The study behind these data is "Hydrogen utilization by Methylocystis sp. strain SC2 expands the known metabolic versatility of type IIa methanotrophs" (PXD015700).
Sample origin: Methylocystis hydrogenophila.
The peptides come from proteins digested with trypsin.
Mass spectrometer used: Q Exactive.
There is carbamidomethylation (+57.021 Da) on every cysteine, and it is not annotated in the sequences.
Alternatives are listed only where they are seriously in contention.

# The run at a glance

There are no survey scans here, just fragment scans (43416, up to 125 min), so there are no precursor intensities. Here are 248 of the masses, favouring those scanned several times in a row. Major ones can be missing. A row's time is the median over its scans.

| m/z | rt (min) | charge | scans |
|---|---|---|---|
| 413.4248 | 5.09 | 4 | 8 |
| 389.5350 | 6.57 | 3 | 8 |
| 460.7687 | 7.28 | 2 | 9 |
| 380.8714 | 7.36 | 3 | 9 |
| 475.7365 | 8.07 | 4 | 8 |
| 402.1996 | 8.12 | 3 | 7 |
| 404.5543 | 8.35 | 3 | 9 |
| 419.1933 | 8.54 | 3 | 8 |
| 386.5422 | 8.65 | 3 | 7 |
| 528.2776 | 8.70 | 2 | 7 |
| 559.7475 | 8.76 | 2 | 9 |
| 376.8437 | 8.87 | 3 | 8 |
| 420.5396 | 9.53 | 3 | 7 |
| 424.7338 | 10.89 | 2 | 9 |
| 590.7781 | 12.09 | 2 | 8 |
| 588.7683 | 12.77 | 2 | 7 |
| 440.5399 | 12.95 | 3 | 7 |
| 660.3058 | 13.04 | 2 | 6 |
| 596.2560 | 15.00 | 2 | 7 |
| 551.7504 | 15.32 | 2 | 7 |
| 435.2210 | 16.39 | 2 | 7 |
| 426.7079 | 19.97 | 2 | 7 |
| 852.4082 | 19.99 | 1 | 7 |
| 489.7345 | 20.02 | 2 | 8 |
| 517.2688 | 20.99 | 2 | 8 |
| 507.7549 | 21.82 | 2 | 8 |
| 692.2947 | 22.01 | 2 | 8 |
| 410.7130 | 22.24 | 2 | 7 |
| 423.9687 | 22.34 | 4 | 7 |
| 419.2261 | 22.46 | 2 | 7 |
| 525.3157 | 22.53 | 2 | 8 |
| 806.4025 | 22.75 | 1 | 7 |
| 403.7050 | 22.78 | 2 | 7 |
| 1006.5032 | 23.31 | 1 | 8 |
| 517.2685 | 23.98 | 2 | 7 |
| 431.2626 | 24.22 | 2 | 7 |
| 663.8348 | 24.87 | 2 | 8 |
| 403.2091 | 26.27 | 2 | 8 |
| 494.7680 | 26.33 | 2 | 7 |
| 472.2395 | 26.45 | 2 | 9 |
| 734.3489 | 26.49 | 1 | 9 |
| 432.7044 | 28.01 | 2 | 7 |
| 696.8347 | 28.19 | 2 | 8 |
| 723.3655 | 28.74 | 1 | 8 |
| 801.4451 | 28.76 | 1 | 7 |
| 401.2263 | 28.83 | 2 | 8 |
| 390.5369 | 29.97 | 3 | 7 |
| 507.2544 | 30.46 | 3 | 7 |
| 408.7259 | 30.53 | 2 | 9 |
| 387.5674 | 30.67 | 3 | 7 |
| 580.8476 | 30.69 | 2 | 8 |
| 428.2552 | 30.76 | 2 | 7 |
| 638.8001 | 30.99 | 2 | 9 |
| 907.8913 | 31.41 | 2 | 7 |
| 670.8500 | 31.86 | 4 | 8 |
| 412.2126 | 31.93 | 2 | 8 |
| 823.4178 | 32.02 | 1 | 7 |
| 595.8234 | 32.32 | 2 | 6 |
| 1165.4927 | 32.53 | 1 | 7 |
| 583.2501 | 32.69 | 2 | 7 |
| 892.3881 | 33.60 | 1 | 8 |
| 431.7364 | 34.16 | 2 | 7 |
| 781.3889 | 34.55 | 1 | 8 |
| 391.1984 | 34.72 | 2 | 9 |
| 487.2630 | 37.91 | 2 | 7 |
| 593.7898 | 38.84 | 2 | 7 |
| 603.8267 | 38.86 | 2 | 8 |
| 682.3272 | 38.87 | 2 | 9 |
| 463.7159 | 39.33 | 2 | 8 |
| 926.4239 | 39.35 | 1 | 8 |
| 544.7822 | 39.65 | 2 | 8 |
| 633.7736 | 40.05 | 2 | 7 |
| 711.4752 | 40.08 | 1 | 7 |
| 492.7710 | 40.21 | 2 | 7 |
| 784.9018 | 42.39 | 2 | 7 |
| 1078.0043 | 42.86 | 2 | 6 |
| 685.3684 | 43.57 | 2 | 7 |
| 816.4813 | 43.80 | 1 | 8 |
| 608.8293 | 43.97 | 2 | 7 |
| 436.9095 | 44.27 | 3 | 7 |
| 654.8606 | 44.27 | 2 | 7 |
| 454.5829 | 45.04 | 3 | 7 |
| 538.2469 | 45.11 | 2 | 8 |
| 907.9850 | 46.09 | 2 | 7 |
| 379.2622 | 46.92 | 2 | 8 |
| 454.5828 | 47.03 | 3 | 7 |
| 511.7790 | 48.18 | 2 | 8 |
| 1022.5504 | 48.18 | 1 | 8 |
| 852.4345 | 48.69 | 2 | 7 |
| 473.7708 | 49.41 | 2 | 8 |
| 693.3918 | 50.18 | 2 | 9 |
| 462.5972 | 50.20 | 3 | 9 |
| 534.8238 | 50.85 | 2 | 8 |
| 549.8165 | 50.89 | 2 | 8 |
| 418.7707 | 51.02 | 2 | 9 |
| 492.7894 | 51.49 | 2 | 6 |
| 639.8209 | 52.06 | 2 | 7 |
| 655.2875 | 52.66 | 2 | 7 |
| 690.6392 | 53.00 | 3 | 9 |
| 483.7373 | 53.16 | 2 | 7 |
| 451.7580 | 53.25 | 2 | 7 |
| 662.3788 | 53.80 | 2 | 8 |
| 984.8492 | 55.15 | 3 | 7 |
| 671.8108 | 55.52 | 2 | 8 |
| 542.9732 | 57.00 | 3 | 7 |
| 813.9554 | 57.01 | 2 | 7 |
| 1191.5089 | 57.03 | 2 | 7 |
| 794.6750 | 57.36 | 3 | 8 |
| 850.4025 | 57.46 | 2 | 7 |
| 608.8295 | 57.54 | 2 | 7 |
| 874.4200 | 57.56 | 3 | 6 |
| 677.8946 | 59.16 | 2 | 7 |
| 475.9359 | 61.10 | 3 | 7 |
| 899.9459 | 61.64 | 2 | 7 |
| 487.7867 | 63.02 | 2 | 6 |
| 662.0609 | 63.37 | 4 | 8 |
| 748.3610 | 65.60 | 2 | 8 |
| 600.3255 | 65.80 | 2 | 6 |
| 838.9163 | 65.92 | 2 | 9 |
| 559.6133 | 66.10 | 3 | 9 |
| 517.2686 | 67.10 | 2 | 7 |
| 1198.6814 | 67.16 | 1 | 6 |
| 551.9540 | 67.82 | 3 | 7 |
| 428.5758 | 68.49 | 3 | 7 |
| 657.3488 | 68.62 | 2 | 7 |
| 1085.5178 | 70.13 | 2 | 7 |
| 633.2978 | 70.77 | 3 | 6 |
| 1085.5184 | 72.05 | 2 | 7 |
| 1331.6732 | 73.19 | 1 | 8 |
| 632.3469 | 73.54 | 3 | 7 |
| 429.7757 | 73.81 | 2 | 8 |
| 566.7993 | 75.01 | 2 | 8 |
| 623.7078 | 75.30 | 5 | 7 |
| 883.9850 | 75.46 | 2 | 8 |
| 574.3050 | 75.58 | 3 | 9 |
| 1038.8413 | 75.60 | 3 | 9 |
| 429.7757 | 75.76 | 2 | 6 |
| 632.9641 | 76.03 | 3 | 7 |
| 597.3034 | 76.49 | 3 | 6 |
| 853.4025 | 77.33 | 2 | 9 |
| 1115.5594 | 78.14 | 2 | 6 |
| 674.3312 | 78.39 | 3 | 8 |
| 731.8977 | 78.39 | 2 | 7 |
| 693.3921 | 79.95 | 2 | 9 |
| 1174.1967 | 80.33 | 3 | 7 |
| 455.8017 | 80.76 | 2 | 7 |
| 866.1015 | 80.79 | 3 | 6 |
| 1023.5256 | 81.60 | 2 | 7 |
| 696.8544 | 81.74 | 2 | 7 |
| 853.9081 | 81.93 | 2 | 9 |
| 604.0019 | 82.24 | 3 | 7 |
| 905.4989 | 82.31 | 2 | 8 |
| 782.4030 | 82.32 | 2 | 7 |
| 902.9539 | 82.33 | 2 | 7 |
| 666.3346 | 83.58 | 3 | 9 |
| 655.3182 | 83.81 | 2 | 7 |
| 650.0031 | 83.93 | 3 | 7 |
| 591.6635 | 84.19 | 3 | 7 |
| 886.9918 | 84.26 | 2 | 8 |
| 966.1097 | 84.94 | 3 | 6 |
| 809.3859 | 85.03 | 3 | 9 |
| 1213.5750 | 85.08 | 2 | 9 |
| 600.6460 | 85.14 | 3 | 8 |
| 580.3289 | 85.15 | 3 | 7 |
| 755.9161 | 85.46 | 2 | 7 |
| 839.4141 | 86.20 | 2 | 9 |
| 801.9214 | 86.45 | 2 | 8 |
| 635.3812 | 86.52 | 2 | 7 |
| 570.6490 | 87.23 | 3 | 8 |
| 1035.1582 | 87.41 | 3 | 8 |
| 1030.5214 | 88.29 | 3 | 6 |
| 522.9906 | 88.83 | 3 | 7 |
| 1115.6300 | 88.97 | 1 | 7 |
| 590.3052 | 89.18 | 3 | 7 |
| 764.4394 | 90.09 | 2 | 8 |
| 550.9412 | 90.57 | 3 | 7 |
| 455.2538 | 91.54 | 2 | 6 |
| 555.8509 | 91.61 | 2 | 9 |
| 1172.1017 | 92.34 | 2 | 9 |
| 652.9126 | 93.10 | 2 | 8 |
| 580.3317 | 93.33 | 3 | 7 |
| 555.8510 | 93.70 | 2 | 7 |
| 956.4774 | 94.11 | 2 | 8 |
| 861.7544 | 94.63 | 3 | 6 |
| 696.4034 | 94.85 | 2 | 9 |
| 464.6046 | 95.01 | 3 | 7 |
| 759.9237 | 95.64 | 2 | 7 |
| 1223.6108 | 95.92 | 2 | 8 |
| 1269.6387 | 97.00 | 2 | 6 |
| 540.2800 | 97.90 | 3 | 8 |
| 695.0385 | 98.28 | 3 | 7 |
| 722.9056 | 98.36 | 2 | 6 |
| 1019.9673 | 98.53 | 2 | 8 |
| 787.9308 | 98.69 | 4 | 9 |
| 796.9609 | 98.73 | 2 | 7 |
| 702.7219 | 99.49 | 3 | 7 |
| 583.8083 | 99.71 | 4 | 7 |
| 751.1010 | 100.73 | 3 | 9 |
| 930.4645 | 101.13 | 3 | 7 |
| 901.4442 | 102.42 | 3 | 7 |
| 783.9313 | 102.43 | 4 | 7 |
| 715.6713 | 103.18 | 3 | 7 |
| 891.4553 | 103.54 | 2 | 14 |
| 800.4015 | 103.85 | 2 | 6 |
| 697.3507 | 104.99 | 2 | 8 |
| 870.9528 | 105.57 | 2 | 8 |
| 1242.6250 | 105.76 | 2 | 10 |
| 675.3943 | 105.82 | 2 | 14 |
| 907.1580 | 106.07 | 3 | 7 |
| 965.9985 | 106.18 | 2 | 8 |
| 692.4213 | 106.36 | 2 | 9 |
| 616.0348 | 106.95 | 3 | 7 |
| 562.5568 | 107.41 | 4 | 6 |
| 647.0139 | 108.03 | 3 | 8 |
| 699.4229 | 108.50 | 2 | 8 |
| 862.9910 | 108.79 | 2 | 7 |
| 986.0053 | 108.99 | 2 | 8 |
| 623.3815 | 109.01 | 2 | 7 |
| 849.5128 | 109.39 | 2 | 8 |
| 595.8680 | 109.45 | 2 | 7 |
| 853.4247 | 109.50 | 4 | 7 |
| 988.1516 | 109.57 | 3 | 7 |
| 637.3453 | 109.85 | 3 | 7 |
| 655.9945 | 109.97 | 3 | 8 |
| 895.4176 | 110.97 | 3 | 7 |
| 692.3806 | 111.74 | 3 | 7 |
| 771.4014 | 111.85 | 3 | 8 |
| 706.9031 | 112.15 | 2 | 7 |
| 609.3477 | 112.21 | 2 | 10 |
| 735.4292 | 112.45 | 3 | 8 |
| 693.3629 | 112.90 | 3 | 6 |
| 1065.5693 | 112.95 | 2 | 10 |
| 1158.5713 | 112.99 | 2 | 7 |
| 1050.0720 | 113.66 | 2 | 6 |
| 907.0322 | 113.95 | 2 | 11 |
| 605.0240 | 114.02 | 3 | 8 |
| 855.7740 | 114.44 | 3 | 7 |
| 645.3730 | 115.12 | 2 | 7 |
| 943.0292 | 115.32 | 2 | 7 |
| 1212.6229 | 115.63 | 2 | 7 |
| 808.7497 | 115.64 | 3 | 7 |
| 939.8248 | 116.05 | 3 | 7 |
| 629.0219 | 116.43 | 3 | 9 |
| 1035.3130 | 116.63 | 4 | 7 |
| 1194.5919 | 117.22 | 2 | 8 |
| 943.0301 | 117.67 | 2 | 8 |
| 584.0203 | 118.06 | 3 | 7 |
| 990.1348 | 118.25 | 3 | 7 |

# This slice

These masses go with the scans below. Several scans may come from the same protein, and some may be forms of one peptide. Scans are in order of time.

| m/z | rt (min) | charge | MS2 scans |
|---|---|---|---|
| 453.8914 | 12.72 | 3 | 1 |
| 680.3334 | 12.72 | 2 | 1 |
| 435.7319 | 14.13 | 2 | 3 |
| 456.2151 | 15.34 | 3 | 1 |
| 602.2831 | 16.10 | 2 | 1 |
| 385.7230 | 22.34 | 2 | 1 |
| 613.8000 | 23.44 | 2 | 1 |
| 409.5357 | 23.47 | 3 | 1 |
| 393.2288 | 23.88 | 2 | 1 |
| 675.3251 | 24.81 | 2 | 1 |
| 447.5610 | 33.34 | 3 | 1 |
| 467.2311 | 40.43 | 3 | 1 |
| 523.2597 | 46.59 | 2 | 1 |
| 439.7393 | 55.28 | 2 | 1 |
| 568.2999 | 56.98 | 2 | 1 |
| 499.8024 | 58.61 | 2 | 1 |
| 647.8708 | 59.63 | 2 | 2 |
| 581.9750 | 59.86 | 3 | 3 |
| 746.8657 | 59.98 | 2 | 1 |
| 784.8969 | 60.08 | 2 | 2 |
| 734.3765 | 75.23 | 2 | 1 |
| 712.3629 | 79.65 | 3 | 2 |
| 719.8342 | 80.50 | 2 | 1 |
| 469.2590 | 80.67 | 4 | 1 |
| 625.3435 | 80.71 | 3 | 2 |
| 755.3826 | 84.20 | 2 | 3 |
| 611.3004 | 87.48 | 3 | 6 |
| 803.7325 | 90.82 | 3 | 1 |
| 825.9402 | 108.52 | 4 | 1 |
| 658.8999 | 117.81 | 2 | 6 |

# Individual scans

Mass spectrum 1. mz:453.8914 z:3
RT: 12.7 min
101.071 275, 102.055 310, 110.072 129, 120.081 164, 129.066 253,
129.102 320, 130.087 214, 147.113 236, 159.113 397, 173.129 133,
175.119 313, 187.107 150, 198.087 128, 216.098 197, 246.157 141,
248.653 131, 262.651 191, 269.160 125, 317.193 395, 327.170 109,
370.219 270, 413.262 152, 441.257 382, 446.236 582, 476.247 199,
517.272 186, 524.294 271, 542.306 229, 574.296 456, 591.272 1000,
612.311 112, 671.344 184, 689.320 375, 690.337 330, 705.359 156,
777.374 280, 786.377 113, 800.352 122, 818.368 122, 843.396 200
Best hit: RVNATEDGAEAAR, 0.99
Protein: Magnesium transporter MgtE (mgtE, A0ABX6EG09, Methylocystis rosea)
Marked peaks:
| m/z | ion |
|---|---|
| 101.071 | internal GA-CO |
| 102.055 | immonium E |
| 120.081 | b2-NH3++ |
| 129.066 | internal GA |
| 175.119 | y1+ |
| 246.157 | y2+ |
| 262.651 | b5-H2O++ |
| 317.193 | y3+ |
| 327.170 | b6-H2O++ |
| 370.219 | b3+ |
| 413.262 | a4+ |
| 441.257 | b4+ |
| 446.236 | y4+ |
| 517.272 | y5+ |
| 524.294 | b5-H2O+ |
| 542.306 | b5+ |
| 574.296 | y6+ |
| 671.344 | b6+ |
| 689.320 | y7+ |
| 786.377 | b7+ |
| 800.352 | y8-H2O+ |
| 818.368 | y8+ |
| 843.396 | b8+ |

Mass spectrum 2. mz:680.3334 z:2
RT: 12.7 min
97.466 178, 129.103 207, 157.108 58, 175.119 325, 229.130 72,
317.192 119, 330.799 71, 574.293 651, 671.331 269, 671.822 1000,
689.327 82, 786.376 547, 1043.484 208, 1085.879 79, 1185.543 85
The same neutral mass as scan 1, at another charge and at about the same time. Shared peaks include scan 1's b7+, y1+, y3+, y6+ and y7+.
Best hit: RVNATEDGAEAAR, 0.90
Protein: Magnesium transporter MgtE (mgtE, A0ABX6EG09, Methylocystis rosea)
Marked peaks:
| m/z | ion |
|---|---|
| 157.108 | y1-H2O+ |
| 175.119 | y1+ |
| 229.130 | y2-NH3+ |
| 317.192 | y3+ |
| 574.293 | y6+ |
| 671.331 | prec-H2O++ |
| 671.822 | prec-NH3++ |
| 689.327 | y7+ |
| 786.376 | b7+ |
| 1043.484 | b10+ |
| 1185.543 | b12+ |

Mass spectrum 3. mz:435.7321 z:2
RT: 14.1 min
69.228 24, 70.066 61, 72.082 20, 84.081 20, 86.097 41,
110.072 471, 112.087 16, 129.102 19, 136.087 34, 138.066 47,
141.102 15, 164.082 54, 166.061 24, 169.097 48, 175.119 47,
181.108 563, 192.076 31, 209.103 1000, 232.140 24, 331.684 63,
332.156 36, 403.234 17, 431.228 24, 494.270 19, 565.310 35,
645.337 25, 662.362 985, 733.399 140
Best hit: HAPAYVGR, 0.99
Protein: Tetratricopeptide repeat protein (EHO51_05360, A0A3G8M514, Methylocystis rosea)
Marked peaks:
| m/z | ion |
|---|---|
| 70.066 | immonium P |
| 72.082 | immonium V |
| 110.072 | immonium H |
| 112.087 | immonium R-NH3 |
| 141.102 | internal AP-CO |
| 169.097 | internal AP |
| 175.119 | y1+ |
| 181.108 | a2+ |
| 209.103 | b2+ |
| 232.140 | y2+ |
| 331.684 | y6++ |
| 431.228 | internal PAYV |
| 494.270 | y4+ |
| 565.310 | y5+ |
| 645.337 | y6-NH3+ |
| 662.362 | y6+ |
| 733.399 | y7+ |

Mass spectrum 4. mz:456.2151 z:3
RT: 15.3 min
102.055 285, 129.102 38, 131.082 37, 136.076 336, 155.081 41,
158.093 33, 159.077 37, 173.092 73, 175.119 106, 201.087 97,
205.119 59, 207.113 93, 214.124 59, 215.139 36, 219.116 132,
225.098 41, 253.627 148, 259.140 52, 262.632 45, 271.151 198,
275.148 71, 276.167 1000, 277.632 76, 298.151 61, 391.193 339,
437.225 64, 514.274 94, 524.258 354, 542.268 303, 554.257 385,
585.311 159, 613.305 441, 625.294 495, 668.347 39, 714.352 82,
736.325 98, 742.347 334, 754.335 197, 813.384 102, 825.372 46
Best hit: RNPSSAEAYN[Deamidated]TR, 0.99
Protein: Tetratricopeptide repeat protein (EHO51_05360, A0A3G8M514, Methylocystis rosea)
Marked peaks:
| m/z | ion |
|---|---|
| 102.055 | immonium E |
| 131.082 | internal SA-CO |
| 136.076 | immonium Y |
| 158.093 | y1-NH3+ |
| 159.077 | internal SA |
| 173.092 | internal AE-CO |
| 175.119 | y1+ |
| 201.087 | internal AE |
| 219.116 | b4-H2O++ |
| 259.140 | y2-NH3+ |
| 262.632 | b5-H2O++ |
| 271.151 | b2+ |
| 276.167 | y2+ |
| 277.632 | y4++ |
| 298.151 | b6-H2O++ |
| 391.193 | y3+ |
| 437.225 | b4-H2O+ |
| 514.274 | a5+ |
| 524.258 | b5-H2O+ |
| 542.268 | b5+ |
| 554.257 | y4+ |
| 585.311 | a6+ |
| 613.305 | b6+ |
| 625.294 | y5+ |
| 714.352 | a7+ |
| 736.325 | y6-H2O+ |
| 742.347 | b7+ |
| 754.335 | y6+ |
| 813.384 | b8+ |
| 825.372 | y7+ |

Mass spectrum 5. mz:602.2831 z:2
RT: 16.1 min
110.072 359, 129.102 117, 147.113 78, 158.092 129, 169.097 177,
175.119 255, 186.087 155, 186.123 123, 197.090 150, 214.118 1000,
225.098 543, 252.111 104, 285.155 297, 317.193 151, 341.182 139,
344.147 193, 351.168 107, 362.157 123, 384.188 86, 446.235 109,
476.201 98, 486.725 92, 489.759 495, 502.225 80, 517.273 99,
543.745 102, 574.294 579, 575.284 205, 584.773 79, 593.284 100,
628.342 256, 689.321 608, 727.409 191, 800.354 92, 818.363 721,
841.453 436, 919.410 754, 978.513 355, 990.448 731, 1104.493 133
Compared with scan 2, this peptide measures about 156.10 Da lighter. Shared peaks include that scan's y1+, y3+, y6+ and y7+.
Best hit: VNATEDGAEAAR, 0.99
Protein: Magnesium transporter MgtE (mgtE, A0ABX6EG09, Methylocystis rosea)
Marked peaks:
| m/z | ion |
|---|---|
| 158.092 | y1-NH3+ |
| 175.119 | y1+ |
| 186.087 | internal NA |
| 186.123 | a2+ |
| 197.090 | b2-NH3+ |
| 214.118 | b2+ |
| 285.155 | b3+ |
| 317.193 | y3+ |
| 446.235 | y4+ |
| 486.725 | y10-H2O++ |
| 517.273 | y5+ |
| 543.745 | y11-H2O++ |
| 574.294 | y6+ |
| 593.284 | prec-H2O++ |
| 689.321 | y7+ |
| 800.354 | y8-H2O+ |
| 818.363 | y8+ |
| 919.410 | y9+ |
| 990.448 | y10+ |
| 1104.493 | y11+ |

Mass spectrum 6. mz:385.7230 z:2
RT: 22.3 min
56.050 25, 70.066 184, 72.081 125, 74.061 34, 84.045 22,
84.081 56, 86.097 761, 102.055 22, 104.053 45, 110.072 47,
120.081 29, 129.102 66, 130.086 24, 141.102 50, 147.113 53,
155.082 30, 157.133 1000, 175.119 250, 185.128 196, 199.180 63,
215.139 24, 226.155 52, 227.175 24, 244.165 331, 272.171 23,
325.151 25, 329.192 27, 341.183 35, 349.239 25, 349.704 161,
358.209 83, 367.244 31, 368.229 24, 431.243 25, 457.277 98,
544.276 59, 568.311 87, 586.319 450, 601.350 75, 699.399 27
Best hit: AIEVNPK, 0.99
Protein: Tetratricopeptide repeat protein (EHO51_05360, A0A3G8M514, Methylocystis rosea)
Marked peaks:
| m/z | ion |
|---|---|
| 70.066 | immonium P |
| 72.081 | immonium V |
| 84.045 | immonium E-H2O |
| 84.081 | immonium K-NH3 |
| 86.097 | immonium L/I |
| 102.055 | immonium E |
| 129.102 | y1-H2O+ |
| 130.086 | y1-NH3+ |
| 147.113 | y1+ |
| 157.133 | a2+ |
| 185.128 | b2+ |
| 226.155 | y2-H2O+ |
| 244.165 | y2+ |
| 341.183 | y3-NH3+ |
| 358.209 | y3+ |
| 457.277 | y4+ |
| 568.311 | y5-H2O+ |
| 586.319 | y5+ |
| 699.399 | y6+ |

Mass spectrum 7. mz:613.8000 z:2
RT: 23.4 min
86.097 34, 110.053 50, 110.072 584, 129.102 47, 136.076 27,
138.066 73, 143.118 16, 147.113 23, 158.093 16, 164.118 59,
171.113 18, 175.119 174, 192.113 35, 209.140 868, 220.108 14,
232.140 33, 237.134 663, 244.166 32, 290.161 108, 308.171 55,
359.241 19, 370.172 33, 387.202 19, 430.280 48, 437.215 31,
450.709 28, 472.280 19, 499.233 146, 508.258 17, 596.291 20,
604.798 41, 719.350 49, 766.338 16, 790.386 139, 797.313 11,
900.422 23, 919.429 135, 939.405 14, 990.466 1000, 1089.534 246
Best hit: HVAEACEAALR, 0.99
Protein: 1-deoxy-D-xylulose 5-phosphate reductoisomerase (dxr, A0A3G8M426, Methylocystis rosea)
Marked peaks:
| m/z | ion |
|---|---|
| 86.097 | immonium L/I |
| 110.072 | immonium H |
| 143.118 | internal VA-CO |
| 158.093 | y1-NH3+ |
| 171.113 | internal VA |
| 175.119 | y1+ |
| 209.140 | a2+ |
| 237.134 | b2+ |
| 290.161 | b3-H2O+ |
| 308.171 | b3+ |
| 359.241 | y3+ |
| 430.280 | y4+ |
| 437.215 | b4+ |
| 604.798 | prec-H2O++ |
| 719.350 | y6+ |
| 790.386 | y7+ |
| 919.429 | y8+ |
| 939.405 | b9+ |
| 990.466 | y9+ |
| 1089.534 | y10+ |

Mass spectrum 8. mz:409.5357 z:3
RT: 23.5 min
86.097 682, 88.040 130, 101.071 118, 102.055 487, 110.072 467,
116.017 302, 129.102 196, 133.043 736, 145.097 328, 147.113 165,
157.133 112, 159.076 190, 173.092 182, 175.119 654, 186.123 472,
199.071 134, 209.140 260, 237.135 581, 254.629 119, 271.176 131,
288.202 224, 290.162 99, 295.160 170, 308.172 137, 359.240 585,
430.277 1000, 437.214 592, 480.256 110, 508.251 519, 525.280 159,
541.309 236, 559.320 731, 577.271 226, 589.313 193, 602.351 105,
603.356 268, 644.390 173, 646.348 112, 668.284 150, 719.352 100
Same neutral mass as scan 7, at another charge and at about the same time. Shared peaks include scan 7's b2+, b3+, b4+, y1+, y3+, y4+ and y6+.
Best hit: HVAEACEAALR, 0.99
Protein: 1-deoxy-D-xylulose 5-phosphate reductoisomerase (dxr, A0A3G8M426, Methylocystis rosea)
Marked peaks:
| m/z | ion |
|---|---|
| 86.097 | immonium L/I |
| 102.055 | immonium E |
| 110.072 | immonium H |
| 133.043 | immonium C(cam) |
| 175.119 | y1+ |
| 209.140 | a2+ |
| 237.135 | b2+ |
| 254.629 | b5++ |
| 271.176 | y2-NH3+ |
| 288.202 | y2+ |
| 290.162 | b3-H2O+ |
| 308.172 | b3+ |
| 359.240 | y3+ |
| 430.277 | y4+ |
| 437.214 | b4+ |
| 480.256 | a5+ |
| 508.251 | b5+ |
| 541.309 | y5-H2O+ |
| 559.320 | y5+ |
| 668.284 | b6+ |
| 719.352 | y6+ |

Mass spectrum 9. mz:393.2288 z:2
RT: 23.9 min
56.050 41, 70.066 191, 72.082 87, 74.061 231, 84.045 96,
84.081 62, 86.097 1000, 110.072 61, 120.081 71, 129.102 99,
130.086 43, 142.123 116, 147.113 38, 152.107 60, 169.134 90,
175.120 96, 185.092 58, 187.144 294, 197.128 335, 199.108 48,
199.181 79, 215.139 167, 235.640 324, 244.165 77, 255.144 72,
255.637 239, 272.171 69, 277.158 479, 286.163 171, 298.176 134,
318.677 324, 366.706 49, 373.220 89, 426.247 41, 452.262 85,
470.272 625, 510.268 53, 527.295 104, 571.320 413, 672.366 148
Best hit: LTTPTPR, 0.99
Protein: 1-deoxy-D-xylulose 5-phosphate reductoisomerase (dxr, A0A3G8M426, Methylocystis rosea)
Marked peaks:
| m/z | ion |
|---|---|
| 70.066 | immonium P |
| 74.061 | immonium T |
| 86.097 | immonium L/I |
| 175.120 | y1+ |
| 187.144 | a2+ |
| 197.128 | b2-H2O+ |
| 199.108 | internal TP |
| 215.139 | b2+ |
| 235.640 | y4++ |
| 255.144 | y2-NH3+ |
| 272.171 | y2+ |
| 277.158 | y5-H2O++ |
| 286.163 | y5++ |
| 298.176 | b3-H2O+ |
| 373.220 | y3+ |
| 452.262 | y4-H2O+ |
| 470.272 | y4+ |
| 571.320 | y5+ |
| 672.366 | y6+ |

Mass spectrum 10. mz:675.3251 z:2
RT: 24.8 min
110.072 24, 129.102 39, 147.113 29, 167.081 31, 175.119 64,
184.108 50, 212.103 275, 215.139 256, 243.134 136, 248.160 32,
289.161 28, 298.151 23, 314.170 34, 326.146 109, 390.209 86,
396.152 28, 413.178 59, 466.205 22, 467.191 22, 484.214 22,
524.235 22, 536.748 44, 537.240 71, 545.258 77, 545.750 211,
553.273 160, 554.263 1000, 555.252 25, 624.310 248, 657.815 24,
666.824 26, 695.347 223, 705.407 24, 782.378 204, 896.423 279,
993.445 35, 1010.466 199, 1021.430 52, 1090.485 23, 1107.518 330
Best hit: LEPNNSAAYTNR, 0.99
Protein: Tetratricopeptide repeat protein (EHO51_05360, A0A3G8M514, Methylocystis rosea)
Marked peaks:
| m/z | ion |
|---|---|
| 175.119 | y1+ |
| 184.108 | internal PN-CO |
| 212.103 | internal PN |
| 215.139 | a2+ |
| 243.134 | b2+ |
| 289.161 | y2+ |
| 326.146 | internal PNN |
| 390.209 | y3+ |
| 413.178 | internal PNNS |
| 484.214 | internal PNNSA |
| 545.258 | y10-H2O++ |
| 545.750 | y10-NH3++ |
| 553.273 | y4+ |
| 554.263 | y10++ |
| 555.252 | internal PNNSAA |
| 624.310 | y5+ |
| 695.347 | y6+ |
| 782.378 | y7+ |
| 896.423 | y8+ |
| 993.445 | y9-NH3+ |
| 1010.466 | y9+ |
| 1090.485 | y10-NH3+ |
| 1107.518 | y10+ |

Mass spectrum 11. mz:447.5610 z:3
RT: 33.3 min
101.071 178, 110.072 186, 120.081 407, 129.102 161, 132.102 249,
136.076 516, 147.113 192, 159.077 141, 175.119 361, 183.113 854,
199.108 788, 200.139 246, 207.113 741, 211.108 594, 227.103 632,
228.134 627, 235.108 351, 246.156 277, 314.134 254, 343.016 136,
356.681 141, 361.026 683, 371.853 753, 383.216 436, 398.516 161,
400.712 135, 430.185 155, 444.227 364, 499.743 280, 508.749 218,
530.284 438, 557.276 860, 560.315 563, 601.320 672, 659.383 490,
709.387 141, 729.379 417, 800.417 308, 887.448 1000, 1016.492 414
Best hit: LNPESAQAFHAR, 0.99
Protein: Tetratricopeptide repeat protein (EHO51_05360, A0A3G8M514, Methylocystis rosea)
Marked peaks:
| m/z | ion |
|---|---|
| 101.071 | immonium Q |
| 110.072 | immonium H |
| 120.081 | immonium F |
| 159.077 | internal SA |
| 175.119 | y1+ |
| 199.108 | internal PE-CO |
| 200.139 | a2+ |
| 211.108 | b2-NH3+ |
| 227.103 | internal PE |
| 228.134 | b2+ |
| 246.156 | y2+ |
| 314.134 | internal PES |
| 356.681 | y6-NH3++ |
| 371.853 | y10+++ |
| 383.216 | y3+ |
| 400.712 | y7++ |
| 444.227 | y8++ |
| 499.743 | y9-H2O++ |
| 508.749 | y9++ |
| 530.284 | y4+ |
| 557.276 | y10++ |
| 601.320 | y5+ |
| 729.379 | y6+ |
| 800.417 | y7+ |
| 887.448 | y8+ |
| 1016.492 | y9+ |

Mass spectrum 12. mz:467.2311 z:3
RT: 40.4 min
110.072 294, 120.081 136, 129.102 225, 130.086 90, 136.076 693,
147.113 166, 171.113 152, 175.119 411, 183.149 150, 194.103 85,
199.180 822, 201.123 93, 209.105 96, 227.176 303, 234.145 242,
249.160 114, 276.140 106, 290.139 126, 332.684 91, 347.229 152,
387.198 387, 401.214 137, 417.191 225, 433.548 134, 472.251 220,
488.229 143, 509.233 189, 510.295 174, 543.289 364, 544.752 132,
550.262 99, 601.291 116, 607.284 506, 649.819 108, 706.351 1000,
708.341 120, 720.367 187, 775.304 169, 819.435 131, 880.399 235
Best hit: TPIAHCLGYPDR, 0.99
Protein: 1-deoxy-D-xylulose 5-phosphate reductoisomerase (dxr, A0A3G8M426, Methylocystis rosea)
Marked peaks:
| m/z | ion |
|---|---|
| 110.072 | immonium H |
| 136.076 | immonium Y |
| 171.113 | a2+ |
| 175.119 | y1+ |
| 194.103 | y3++ |
| 387.198 | y3+ |
| 433.548 | y11+++ |
| 509.233 | y8++ |
| 544.752 | y9++ |
| 550.262 | y4+ |
| 601.291 | y10++ |
| 607.284 | y5+ |
| 649.819 | y11++ |
| 720.367 | y6+ |
| 880.399 | y7+ |

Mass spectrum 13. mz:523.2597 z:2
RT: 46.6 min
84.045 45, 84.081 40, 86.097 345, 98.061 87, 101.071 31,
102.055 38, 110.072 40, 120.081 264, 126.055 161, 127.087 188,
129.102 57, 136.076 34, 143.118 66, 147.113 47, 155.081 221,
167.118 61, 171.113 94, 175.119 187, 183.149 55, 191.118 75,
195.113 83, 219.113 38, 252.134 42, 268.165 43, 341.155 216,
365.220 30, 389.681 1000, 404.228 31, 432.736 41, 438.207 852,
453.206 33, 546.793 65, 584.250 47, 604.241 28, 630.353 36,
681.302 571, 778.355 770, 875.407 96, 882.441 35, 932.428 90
Best hit: LGPPPMYDR, 0.99
Protein: PepSY domain-containing protein (F7D13_15555, A0ABX6EKL3, Methylocystis rosea)
Marked peaks:
| m/z | ion |
|---|---|
| 86.097 | immonium L/I |
| 127.087 | internal GP-CO |
| 136.076 | immonium Y |
| 143.118 | a2+ |
| 155.081 | internal GP |
| 167.118 | internal PP-CO |
| 171.113 | b2+ |
| 175.119 | y1+ |
| 195.113 | internal PP |
| 252.134 | internal GPP |
| 268.165 | b3+ |
| 341.155 | y5++ |
| 365.220 | b4+ |
| 389.681 | y6++ |
| 438.207 | y7++ |
| 453.206 | y3+ |
| 584.250 | y4+ |
| 604.241 | internal PPMYD |
| 681.302 | y5+ |
| 778.355 | y6+ |
| 875.407 | y7+ |
| 932.428 | y8+ |

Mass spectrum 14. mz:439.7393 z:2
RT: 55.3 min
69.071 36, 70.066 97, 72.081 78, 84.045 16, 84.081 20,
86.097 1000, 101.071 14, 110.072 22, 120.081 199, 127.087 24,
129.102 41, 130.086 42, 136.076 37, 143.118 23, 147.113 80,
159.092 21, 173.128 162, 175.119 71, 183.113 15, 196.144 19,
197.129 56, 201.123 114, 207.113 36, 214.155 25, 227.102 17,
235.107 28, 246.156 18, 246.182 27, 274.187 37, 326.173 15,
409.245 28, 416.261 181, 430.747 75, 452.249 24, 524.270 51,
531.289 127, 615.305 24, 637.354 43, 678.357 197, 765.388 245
Best hit: ISFDGIAR, 0.99
Protein: 1-deoxy-D-xylulose 5-phosphate reductoisomerase (dxr, A0A3G8M426, Methylocystis rosea)
Marked peaks:
| m/z | ion |
|---|---|
| 86.097 | immonium L/I |
| 120.081 | immonium F |
| 173.128 | a2+ |
| 175.119 | y1+ |
| 183.113 | b2-H2O+ |
| 201.123 | b2+ |
| 207.113 | internal SF-CO |
| 235.107 | internal SF |
| 246.156 | y2+ |
| 416.261 | y4+ |
| 531.289 | y5+ |
| 678.357 | y6+ |
| 765.388 | y7+ |

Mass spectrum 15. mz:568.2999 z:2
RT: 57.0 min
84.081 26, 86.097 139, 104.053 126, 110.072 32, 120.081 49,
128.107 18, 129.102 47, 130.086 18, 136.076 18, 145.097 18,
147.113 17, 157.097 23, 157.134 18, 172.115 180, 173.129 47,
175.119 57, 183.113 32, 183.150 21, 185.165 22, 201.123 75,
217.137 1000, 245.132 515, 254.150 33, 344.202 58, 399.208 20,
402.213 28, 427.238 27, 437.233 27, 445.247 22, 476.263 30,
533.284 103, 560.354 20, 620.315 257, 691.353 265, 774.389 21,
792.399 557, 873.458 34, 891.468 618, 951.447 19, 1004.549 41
Best hit: MIVTASGGPFR, 0.99
Protein: 1-deoxy-D-xylulose 5-phosphate reductoisomerase (dxr, A0A3G8M426, Methylocystis rosea)
Marked peaks:
| m/z | ion |
|---|---|
| 86.097 | immonium L/I |
| 104.053 | immonium M |
| 120.081 | immonium F |
| 173.129 | internal VT-CO |
| 175.119 | y1+ |
| 183.113 | internal VT-H2O |
| 201.123 | internal VT |
| 217.137 | a2+ |
| 245.132 | b2+ |
| 344.202 | b3+ |
| 402.213 | y3-NH3+ |
| 427.238 | b4-H2O+ |
| 437.233 | y9-H2O++ |
| 445.247 | b4+ |
| 476.263 | y4+ |
| 533.284 | y5+ |
| 620.315 | y6+ |
| 691.353 | y7+ |
| 774.389 | y8-H2O+ |
| 792.399 | y8+ |
| 873.458 | y9-H2O+ |
| 891.468 | y9+ |
| 1004.549 | y10+ |

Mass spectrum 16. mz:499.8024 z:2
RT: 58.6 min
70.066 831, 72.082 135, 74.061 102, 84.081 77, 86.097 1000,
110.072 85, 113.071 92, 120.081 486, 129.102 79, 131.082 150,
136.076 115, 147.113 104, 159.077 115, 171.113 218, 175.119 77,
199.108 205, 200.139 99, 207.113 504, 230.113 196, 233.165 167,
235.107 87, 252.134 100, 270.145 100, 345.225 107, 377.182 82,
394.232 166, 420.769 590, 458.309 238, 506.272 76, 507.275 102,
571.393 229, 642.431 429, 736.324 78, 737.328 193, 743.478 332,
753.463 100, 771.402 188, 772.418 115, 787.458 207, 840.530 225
Best hit: GTPTAILIGR, 0.99
Protein: Redoxin domain-containing protein (F7D13_01325, A0ABX6EDB5, Methylocystis rosea)
Marked peaks:
| m/z | ion |
|---|---|
| 70.066 | immonium P |
| 74.061 | immonium T |
| 86.097 | immonium L/I |
| 131.082 | a2+ |
| 159.077 | b2+ |
| 171.113 | internal IG |
| 175.119 | y1+ |
| 199.108 | internal TP |
| 252.134 | internal PTA-H2O |
| 270.145 | internal PTA |
| 345.225 | y3+ |
| 420.769 | y8++ |
| 458.309 | y4+ |
| 571.393 | y5+ |
| 642.431 | y6+ |
| 743.478 | y7+ |
| 840.530 | y8+ |

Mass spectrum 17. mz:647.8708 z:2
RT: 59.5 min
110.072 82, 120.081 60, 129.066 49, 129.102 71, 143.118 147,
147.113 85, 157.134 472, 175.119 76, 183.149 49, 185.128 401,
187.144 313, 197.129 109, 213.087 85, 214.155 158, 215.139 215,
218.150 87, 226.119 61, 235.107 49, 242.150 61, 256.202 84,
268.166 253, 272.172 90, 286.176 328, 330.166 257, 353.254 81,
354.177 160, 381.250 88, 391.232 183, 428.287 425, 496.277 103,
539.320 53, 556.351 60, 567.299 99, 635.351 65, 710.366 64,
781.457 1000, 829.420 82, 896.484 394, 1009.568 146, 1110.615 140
Best hit: ALTLDPQQPLAK, 0.60; or ALTLDPQQPIAK, 0.35
Protein: Tetratricopeptide repeat protein (EHO51_05360, A0A3G8M514, Methylocystis rosea)
Marked peaks under the best match:
| m/z | ion |
|---|---|
| 129.102 | y1-H2O+ |
| 147.113 | y1+ |
| 157.134 | a2+ |
| 185.128 | b2+ |
| 187.144 | internal LT-CO |
| 197.129 | internal LT-H2O |
| 213.087 | internal DP |
| 215.139 | internal LT |
| 218.150 | y2+ |
| 226.119 | internal PQ |
| 268.166 | b3-H2O+ |
| 286.176 | b3+ |
| 330.166 | internal TLD |
| 354.177 | internal PQQ |
| 381.250 | b4-H2O+ |
| 391.232 | y7++ |
| 428.287 | y4+ |
| 496.277 | b5-H2O+ |
| 539.320 | y5-NH3+ |
| 556.351 | y5+ |
| 635.351 | internal PQQPLA |
| 781.457 | y7+ |
| 896.484 | y8+ |
| 1009.568 | y9+ |
| 1110.615 | y10+ |

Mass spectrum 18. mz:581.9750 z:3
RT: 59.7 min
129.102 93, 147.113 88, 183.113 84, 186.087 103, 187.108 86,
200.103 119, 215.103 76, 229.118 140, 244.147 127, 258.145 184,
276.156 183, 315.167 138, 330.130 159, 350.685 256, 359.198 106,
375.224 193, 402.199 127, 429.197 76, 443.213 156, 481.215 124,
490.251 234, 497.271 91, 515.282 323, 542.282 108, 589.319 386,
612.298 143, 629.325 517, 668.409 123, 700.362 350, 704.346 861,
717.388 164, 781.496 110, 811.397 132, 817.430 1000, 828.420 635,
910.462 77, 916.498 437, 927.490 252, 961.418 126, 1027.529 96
Best hit: none found

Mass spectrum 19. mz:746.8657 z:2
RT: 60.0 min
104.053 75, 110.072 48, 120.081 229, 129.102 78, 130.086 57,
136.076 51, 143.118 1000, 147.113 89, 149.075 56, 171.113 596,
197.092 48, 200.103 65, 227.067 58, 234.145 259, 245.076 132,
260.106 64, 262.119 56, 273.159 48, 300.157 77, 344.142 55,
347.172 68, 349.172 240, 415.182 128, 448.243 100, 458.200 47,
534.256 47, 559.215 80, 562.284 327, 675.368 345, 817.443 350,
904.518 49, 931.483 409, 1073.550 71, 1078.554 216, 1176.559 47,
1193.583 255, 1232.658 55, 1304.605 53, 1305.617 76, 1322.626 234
Best hit: AVEDFNAALNVDSK, 0.99
Protein: Tetratricopeptide repeat protein (EHO51_05360, A0A3G8M514, Methylocystis rosea)
Marked peaks:
| m/z | ion |
|---|---|
| 120.081 | immonium F |
| 129.102 | y1-H2O+ |
| 130.086 | y1-NH3+ |
| 143.118 | a2+ |
| 147.113 | y1+ |
| 171.113 | b2+ |
| 227.067 | internal ED-H2O |
| 234.145 | y2+ |
| 245.076 | internal ED |
| 262.119 | internal FN |
| 300.157 | b3+ |
| 349.172 | y3+ |
| 415.182 | b4+ |
| 448.243 | y4+ |
| 562.284 | y5+ |
| 675.368 | y6+ |
| 817.443 | y8+ |
| 931.483 | y9+ |
| 1078.554 | y10+ |
| 1176.559 | y11-NH3+ |
| 1193.583 | y11+ |
| 1304.605 | y12-H2O+ |
| 1305.617 | y12-H2O+ M+1 |
| 1322.626 | y12+ |

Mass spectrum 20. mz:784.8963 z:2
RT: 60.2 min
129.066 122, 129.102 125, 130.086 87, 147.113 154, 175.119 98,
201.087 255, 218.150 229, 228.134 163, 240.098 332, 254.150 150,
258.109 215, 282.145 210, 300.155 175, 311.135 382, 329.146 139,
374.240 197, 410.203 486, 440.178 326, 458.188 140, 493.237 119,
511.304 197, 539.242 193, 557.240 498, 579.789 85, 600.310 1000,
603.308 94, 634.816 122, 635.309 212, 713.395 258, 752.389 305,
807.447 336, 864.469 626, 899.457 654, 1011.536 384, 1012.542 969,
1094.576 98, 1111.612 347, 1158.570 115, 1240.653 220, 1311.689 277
Best hit: EQAEVLDALPAQER, 0.99
Protein: Magnesium transporter MgtE (mgtE, A0ABX6EG09, Methylocystis rosea)
Marked peaks:
| m/z | ion |
|---|---|
| 175.119 | y1+ |
| 201.087 | internal AE |
| 240.098 | b2-H2O+ |
| 258.109 | b2+ |
| 282.145 | internal AEV-H2O |
| 300.155 | internal AEV |
| 311.135 | b3-H2O+ |
| 329.146 | b3+ |
| 440.178 | b4-H2O+ |
| 458.188 | b4+ |
| 539.242 | b5-H2O+ |
| 600.310 | y5+ |
| 713.395 | y6+ |
| 899.457 | y8+ |
| 1012.542 | y9+ |
| 1094.576 | y10-NH3+ |
| 1111.612 | y10+ |
| 1240.653 | y11+ |
| 1311.689 | y12+ |

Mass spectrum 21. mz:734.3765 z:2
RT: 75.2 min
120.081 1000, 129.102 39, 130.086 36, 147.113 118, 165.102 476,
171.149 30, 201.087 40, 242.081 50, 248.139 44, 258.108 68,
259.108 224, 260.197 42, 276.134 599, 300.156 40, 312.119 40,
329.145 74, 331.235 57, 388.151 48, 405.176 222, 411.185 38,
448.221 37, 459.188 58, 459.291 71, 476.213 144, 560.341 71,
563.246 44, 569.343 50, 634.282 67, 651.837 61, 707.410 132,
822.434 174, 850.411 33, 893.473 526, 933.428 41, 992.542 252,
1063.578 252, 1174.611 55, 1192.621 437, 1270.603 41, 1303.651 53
Best hit: FQEAVADFTQAIK, 0.99
Protein: Tetratricopeptide repeat protein (EHO51_05360, A0A3G8M514, Methylocystis rosea)
Marked peaks:
| m/z | ion |
|---|---|
| 120.081 | immonium F |
| 129.102 | y1-H2O+ |
| 130.086 | y1-NH3+ |
| 147.113 | y1+ |
| 201.087 | internal EA |
| 248.139 | a2+ |
| 258.108 | internal QE |
| 259.108 | b2-NH3+ |
| 260.197 | y2+ |
| 276.134 | b2+ |
| 300.156 | internal EAV |
| 329.145 | internal QEA |
| 331.235 | y3+ |
| 388.151 | b3-NH3+ |
| 405.176 | b3+ |
| 448.221 | a4+ |
| 459.188 | b4-NH3+ |
| 459.291 | y4+ |
| 476.213 | b4+ |
| 560.341 | y5+ |
| 651.837 | y12-H2O++ |
| 707.410 | y6+ |
| 822.434 | y7+ |
| 893.473 | y8+ |
| 992.542 | y9+ |
| 1063.578 | y10+ |
| 1174.611 | y11-H2O+ |
| 1192.621 | y11+ |

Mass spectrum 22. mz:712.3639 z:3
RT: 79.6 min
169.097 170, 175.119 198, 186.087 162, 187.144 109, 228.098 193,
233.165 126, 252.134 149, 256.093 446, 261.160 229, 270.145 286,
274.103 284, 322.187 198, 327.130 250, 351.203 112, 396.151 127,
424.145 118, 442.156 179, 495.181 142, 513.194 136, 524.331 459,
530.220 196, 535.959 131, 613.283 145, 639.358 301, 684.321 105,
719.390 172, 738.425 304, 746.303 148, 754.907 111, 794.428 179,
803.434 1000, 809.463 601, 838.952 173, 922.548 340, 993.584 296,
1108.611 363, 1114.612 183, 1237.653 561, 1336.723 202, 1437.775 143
Best hit: DGTANAPATVEDALAVDHIVR, 0.99
Protein: 1-deoxy-D-xylulose 5-phosphate reductoisomerase (dxr, A0A3G8M426, Methylocystis rosea)
Marked peaks:
| m/z | ion |
|---|---|
| 169.097 | internal AP |
| 175.119 | y1+ |
| 186.087 | internal AN |
| 252.134 | internal PAT-H2O |
| 256.093 | b3-H2O+ |
| 270.145 | internal PAT |
| 274.103 | b3+ |
| 327.130 | b4-H2O+ |
| 442.156 | b5-NH3+ |
| 513.194 | b6-NH3+ |
| 524.331 | y4+ |
| 530.220 | b6+ |
| 613.283 | internal PATVED |
| 639.358 | y5+ |
| 719.390 | y13++ |
| 738.425 | y6+ |
| 754.907 | y14++ |
| 794.428 | y15-H2O++ |
| 803.434 | y15++ |
| 809.463 | y7+ |
| 838.952 | y16++ |
| 922.548 | y8+ |
| 993.584 | y9+ |
| 1108.611 | y10+ |
| 1237.653 | y11+ |
| 1336.723 | y12+ |
| 1437.775 | y13+ |

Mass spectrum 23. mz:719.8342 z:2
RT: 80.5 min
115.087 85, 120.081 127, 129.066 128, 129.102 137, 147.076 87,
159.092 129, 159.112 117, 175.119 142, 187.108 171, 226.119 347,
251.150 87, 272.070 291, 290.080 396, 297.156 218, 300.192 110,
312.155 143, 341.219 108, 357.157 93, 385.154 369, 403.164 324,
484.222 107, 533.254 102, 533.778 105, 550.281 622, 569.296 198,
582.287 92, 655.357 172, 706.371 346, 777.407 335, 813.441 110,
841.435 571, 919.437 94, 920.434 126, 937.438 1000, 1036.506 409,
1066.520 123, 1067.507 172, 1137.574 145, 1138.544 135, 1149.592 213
Best hit: ECLVCAGVPFMR, 0.99
Protein: 1-deoxy-D-xylulose 5-phosphate reductoisomerase (dxr, A0A3G8M426, Methylocystis rosea)
Marked peaks:
| m/z | ion |
|---|---|
| 120.081 | immonium F |
| 129.066 | internal AG |
| 175.119 | y1+ |
| 272.070 | b2-H2O+ |
| 290.080 | b2+ |
| 385.154 | b3-H2O+ |
| 403.164 | b3+ |
| 484.222 | b4-H2O+ |
| 533.254 | y4-NH3+ |
| 550.281 | y4+ |
| 706.371 | y6+ |
| 777.407 | y7+ |
| 937.438 | y8+ |
| 1036.506 | y9+ |
| 1149.592 | y10+ |

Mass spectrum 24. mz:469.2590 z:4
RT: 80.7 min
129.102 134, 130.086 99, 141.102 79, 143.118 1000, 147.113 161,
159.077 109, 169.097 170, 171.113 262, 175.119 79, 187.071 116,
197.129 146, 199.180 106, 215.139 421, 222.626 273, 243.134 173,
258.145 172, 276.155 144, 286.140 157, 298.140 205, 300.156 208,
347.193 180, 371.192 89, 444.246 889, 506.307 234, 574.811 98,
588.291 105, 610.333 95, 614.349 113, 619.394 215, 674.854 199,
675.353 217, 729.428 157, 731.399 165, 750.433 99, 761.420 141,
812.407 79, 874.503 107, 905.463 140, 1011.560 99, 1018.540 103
Best hit: GLELIEAHHLFGIPAEK, 0.99
Protein: 1-deoxy-D-xylulose 5-phosphate reductoisomerase (dxr, A0A3G8M426, Methylocystis rosea)
Marked peaks:
| m/z | ion |
|---|---|
| 129.102 | y1-H2O+ |
| 130.086 | y1-NH3+ |
| 141.102 | internal PA-CO |
| 143.118 | a2+ |
| 147.113 | y1+ |
| 169.097 | internal PA |
| 171.113 | b2+ |
| 215.139 | internal LE-CO |
| 222.626 | y4++ |
| 243.134 | internal LE |
| 258.145 | y2-H2O+ |
| 276.155 | y2+ |
| 298.140 | internal PAE |
| 300.156 | b3+ |
| 347.193 | y3+ |
| 444.246 | y4+ |
| 574.811 | y10++ |
| 610.333 | y11++ |
| 614.349 | y6+ |
| 674.854 | y12++ |
| 675.353 | y12++ M+1 |
| 731.399 | y13++ |
| 761.420 | y7+ |
| 874.503 | y8+ |
| 1011.560 | y9+ |

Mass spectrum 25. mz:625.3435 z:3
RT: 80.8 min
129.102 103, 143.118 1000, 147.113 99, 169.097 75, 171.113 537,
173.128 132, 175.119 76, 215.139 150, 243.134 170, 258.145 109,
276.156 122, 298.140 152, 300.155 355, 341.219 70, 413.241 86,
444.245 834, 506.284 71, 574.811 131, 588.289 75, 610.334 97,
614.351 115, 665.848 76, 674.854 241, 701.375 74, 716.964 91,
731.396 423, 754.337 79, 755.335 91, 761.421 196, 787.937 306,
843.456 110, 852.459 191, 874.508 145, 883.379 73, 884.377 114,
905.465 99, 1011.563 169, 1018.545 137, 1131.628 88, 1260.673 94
The same neutral mass as scan 24, in a different charge state and at about the same time. Shared peaks include that scan's y6+, y7+, y8+, y9+, y10++, y11++, y12++ and y13++.
Best hit: GLELIEAHHLFGIPAEK, 0.99
Protein: 1-deoxy-D-xylulose 5-phosphate reductoisomerase (dxr, A0A3G8M426, Methylocystis rosea)
Marked peaks:
| m/z | ion |
|---|---|
| 129.102 | y1-H2O+ |
| 143.118 | a2+ |
| 147.113 | y1+ |
| 169.097 | internal PA |
| 171.113 | b2+ |
| 215.139 | internal LE-CO |
| 243.134 | internal LE |
| 258.145 | y2-H2O+ |
| 276.156 | y2+ |
| 298.140 | internal PAE |
| 300.155 | b3+ |
| 413.241 | b4+ |
| 444.245 | y4+ |
| 506.284 | y9++ |
| 574.811 | y10++ |
| 610.334 | y11++ |
| 614.351 | y6+ |
| 665.848 | y12-H2O++ |
| 674.854 | y12++ |
| 731.396 | y13++ |
| 761.421 | y7+ |
| 787.937 | y14++ |
| 843.456 | y15-H2O++ |
| 852.459 | y15++ |
| 874.508 | y8+ |
| 1011.563 | y9+ |
| 1260.673 | b11+ |

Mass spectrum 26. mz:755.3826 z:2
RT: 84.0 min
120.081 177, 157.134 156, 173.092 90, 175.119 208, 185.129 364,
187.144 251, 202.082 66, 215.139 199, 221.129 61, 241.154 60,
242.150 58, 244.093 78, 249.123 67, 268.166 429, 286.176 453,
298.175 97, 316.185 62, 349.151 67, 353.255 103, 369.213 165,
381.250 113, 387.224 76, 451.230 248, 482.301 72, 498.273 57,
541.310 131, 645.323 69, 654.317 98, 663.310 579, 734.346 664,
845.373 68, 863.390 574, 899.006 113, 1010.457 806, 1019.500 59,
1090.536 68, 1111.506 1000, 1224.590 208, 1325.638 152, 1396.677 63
Best hit: unidentified

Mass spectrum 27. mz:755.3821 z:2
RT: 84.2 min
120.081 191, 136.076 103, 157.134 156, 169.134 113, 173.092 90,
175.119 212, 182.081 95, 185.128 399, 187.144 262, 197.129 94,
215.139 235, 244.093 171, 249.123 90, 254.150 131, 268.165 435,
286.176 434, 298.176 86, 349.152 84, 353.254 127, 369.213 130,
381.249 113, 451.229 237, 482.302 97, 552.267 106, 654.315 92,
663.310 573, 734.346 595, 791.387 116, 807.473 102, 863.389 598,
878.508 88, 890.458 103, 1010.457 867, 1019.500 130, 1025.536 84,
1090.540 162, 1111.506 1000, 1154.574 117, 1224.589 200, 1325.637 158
Best hit: none found

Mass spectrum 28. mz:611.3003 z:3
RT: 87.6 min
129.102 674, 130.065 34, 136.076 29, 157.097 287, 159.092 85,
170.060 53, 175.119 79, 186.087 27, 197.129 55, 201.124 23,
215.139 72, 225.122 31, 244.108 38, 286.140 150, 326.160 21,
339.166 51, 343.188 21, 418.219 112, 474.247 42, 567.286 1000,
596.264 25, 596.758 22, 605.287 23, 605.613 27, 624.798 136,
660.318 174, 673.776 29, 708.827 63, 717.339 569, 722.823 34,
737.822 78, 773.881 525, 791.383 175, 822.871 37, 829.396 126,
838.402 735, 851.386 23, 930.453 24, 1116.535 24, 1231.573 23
Best hit: unidentified

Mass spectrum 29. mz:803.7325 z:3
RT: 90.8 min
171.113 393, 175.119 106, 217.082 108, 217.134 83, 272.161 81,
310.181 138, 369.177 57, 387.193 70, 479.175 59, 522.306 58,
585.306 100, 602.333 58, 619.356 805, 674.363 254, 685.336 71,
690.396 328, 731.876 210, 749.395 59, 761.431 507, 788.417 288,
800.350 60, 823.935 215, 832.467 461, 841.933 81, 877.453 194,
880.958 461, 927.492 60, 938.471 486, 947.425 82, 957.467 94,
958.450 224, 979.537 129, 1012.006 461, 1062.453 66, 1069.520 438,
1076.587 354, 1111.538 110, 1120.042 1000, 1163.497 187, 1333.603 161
Best hit: AVTDFDNAIDRDPFAAAPYLAR, 0.99
Protein: Tetratricopeptide repeat protein (EHO51_05360, A0A3G8M514, Methylocystis rosea)
Marked peaks:
| m/z | ion |
|---|---|
| 171.113 | b2+ |
| 175.119 | y1+ |
| 217.082 | internal TD |
| 272.161 | b3+ |
| 310.181 | y5++ |
| 369.177 | b4-H2O+ |
| 479.175 | internal TDFD |
| 522.306 | y4+ |
| 602.333 | y5-NH3+ |
| 619.356 | y5+ |
| 674.363 | y12++ |
| 690.396 | y6+ |
| 731.876 | y13++ |
| 761.431 | y7+ |
| 788.417 | y14++ |
| 823.935 | y15++ |
| 832.467 | y8+ |
| 880.958 | y16++ |
| 938.471 | y17++ |
| 979.537 | y9+ |
| 1012.006 | y18++ |
| 1069.520 | y19++ |
| 1076.587 | y10+ |
| 1111.538 | y20-NH3++ |
| 1120.042 | y20++ |
| 1333.603 | b12+ |

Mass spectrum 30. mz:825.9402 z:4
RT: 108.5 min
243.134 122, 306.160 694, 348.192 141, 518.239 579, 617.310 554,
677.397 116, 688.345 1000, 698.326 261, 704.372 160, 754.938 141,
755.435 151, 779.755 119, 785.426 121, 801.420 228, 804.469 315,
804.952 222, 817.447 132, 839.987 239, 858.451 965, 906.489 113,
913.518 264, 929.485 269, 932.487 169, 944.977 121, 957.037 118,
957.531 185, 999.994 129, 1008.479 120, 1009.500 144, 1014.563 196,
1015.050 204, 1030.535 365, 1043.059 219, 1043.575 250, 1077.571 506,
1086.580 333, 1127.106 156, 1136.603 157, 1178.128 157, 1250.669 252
Best hit: LEVVVHPQSIVHGLVAFSDGSVTAGIAVPDMR, 0.99
Protein: 1-deoxy-D-xylulose 5-phosphate reductoisomerase (dxr, A0A3G8M426, Methylocystis rosea)
Marked peaks:
| m/z | ion |
|---|---|
| 243.134 | b2+ |
| 306.160 | y2+ |
| 518.239 | y4+ |
| 617.310 | y5+ |
| 677.397 | b6+ |
| 688.345 | y6+ |
| 754.938 | b14++ |
| 755.435 | b14++ M+1 |
| 801.420 | y7+ |
| 804.469 | b15++ |
| 839.987 | b16++ |
| 858.451 | y8+ |
| 913.518 | b17++ |
| 929.485 | y9+ |
| 944.977 | y19-NH3++ |
| 957.037 | b18++ |
| 957.531 | b18++ M+1 |
| 1014.563 | b19++ |
| 1030.535 | y10+ |
| 1043.059 | b20++ |
| 1077.571 | b21-H2O++ |
| 1086.580 | b21++ |
| 1127.106 | b22-H2O++ |
| 1178.128 | b23-NH3++ |
| 1250.669 | b25++ |

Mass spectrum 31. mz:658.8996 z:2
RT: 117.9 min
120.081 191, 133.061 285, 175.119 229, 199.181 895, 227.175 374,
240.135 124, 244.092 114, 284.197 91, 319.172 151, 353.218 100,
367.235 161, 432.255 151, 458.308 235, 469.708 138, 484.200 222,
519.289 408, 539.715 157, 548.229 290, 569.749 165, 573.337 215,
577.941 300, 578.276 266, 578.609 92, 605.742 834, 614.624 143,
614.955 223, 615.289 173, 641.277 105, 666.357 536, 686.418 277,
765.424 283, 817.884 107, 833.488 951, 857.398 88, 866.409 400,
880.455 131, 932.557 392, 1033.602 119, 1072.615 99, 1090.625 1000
Best hit: LLGTVFLDALVR, 0.99
Protein: Magnesium transporter MgtE (mgtE, A0ABX6EG09, Methylocystis rosea)
Marked peaks:
| m/z | ion |
|---|---|
| 120.081 | immonium F |
| 175.119 | y1+ |
| 199.181 | a2+ |
| 227.175 | b2+ |
| 284.197 | b3+ |
| 367.235 | b4-H2O+ |
| 458.308 | y4+ |
| 573.337 | y5+ |
| 686.418 | y6+ |
| 833.488 | y7+ |
| 932.557 | y8+ |
| 1033.602 | y9+ |
| 1072.615 | y10-H2O+ |
| 1090.625 | y10+ |

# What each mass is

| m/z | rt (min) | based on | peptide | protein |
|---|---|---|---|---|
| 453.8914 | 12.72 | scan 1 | RVNATEDGAEAAR | mgtE |
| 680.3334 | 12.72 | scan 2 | RVNATEDGAEAAR | mgtE |
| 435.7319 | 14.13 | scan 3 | HAPAYVGR | Tetratricopeptide repeat protein (A0A3G8M514) |
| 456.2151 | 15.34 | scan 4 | RNPSSAEAYN[Deamidated]TR | Tetratricopeptide repeat protein (A0A3G8M514) |
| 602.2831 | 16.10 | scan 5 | VNATEDGAEAAR | mgtE |
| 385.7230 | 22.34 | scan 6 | AIEVNPK | Tetratricopeptide repeat protein (A0A3G8M514) |
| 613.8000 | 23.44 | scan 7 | HVAEACEAALR | dxr |
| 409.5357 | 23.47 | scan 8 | HVAEACEAALR | dxr |
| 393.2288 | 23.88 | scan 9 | LTTPTPR | dxr |
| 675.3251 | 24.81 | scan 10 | LEPNNSAAYTNR | Tetratricopeptide repeat protein (A0A3G8M514) |
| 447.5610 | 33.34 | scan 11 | LNPESAQAFHAR | Tetratricopeptide repeat protein (A0A3G8M514) |
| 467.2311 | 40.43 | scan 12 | TPIAHCLGYPDR | dxr |
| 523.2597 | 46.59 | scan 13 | LGPPPMYDR | PepSY domain-containing protein (A0ABX6EKL3) |
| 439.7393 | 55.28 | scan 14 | ISFDGIAR | dxr |
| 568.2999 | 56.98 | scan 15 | MIVTASGGPFR | dxr |
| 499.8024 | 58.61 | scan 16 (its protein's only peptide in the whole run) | GTPTAILIGR | Redoxin domain-containing protein (A0ABX6EDB5) (rests on one peptide) |
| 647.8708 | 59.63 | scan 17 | ALTLDPQQPLAK (I or L uncertain) | Tetratricopeptide repeat protein (A0A3G8M514) |
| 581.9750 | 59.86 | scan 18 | no label | - |
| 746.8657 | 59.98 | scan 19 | AVEDFNAALNVDSK | Tetratricopeptide repeat protein (A0A3G8M514) |
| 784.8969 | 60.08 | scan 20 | EQAEVLDALPAQER | mgtE |
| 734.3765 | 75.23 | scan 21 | FQEAVADFTQAIK | Tetratricopeptide repeat protein (A0A3G8M514) |
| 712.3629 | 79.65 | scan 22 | DGTANAPATVEDALAVDHIVR | dxr |
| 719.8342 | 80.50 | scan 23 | ECLVCAGVPFMR | dxr |
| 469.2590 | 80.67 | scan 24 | GLELIEAHHLFGIPAEK | dxr |
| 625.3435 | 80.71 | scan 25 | GLELIEAHHLFGIPAEK | dxr |
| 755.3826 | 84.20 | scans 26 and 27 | no label | - |
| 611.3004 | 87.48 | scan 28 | no label | - |
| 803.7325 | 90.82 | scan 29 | AVTDFDNAIDRDPFAAAPYLAR | Tetratricopeptide repeat protein (A0A3G8M514) |
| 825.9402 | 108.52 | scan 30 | LEVVVHPQSIVHGLVAFSDGSVTAGIAVPDMR | dxr |
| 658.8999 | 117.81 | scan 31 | LLGTVFLDALVR | mgtE |

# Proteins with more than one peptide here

- Scans 1, 2, 5, 20 and 31: 4 peptides of Magnesium transporter MgtE (mgtE, A0ABX6EG09, Methylocystis rosea). These scans cover residues 126-139, 201-212 and 229-241 of its 470 residues.
- Scans 3, 4, 6, 10, 11, 17, 19, 21 and 29: 9 peptides of Tetratricopeptide repeat protein (EHO51_05360, A0A3G8M514, Methylocystis rosea). These scans cover residues 73-84, 94-118, 138-152, 175-186, 199-220, 233-246 and 274-285 of its 291 residues.
- Scans 7, 8, 9, 12, 14, 15, 22, 23, 24, 25 and 30: 9 peptides of 1-deoxy-D-xylulose 5-phosphate reductoisomerase (dxr, A0A3G8M426, Methylocystis rosea). These scans cover residues 143-154, 188-198, 236-303 and 358-397 of its 415 residues.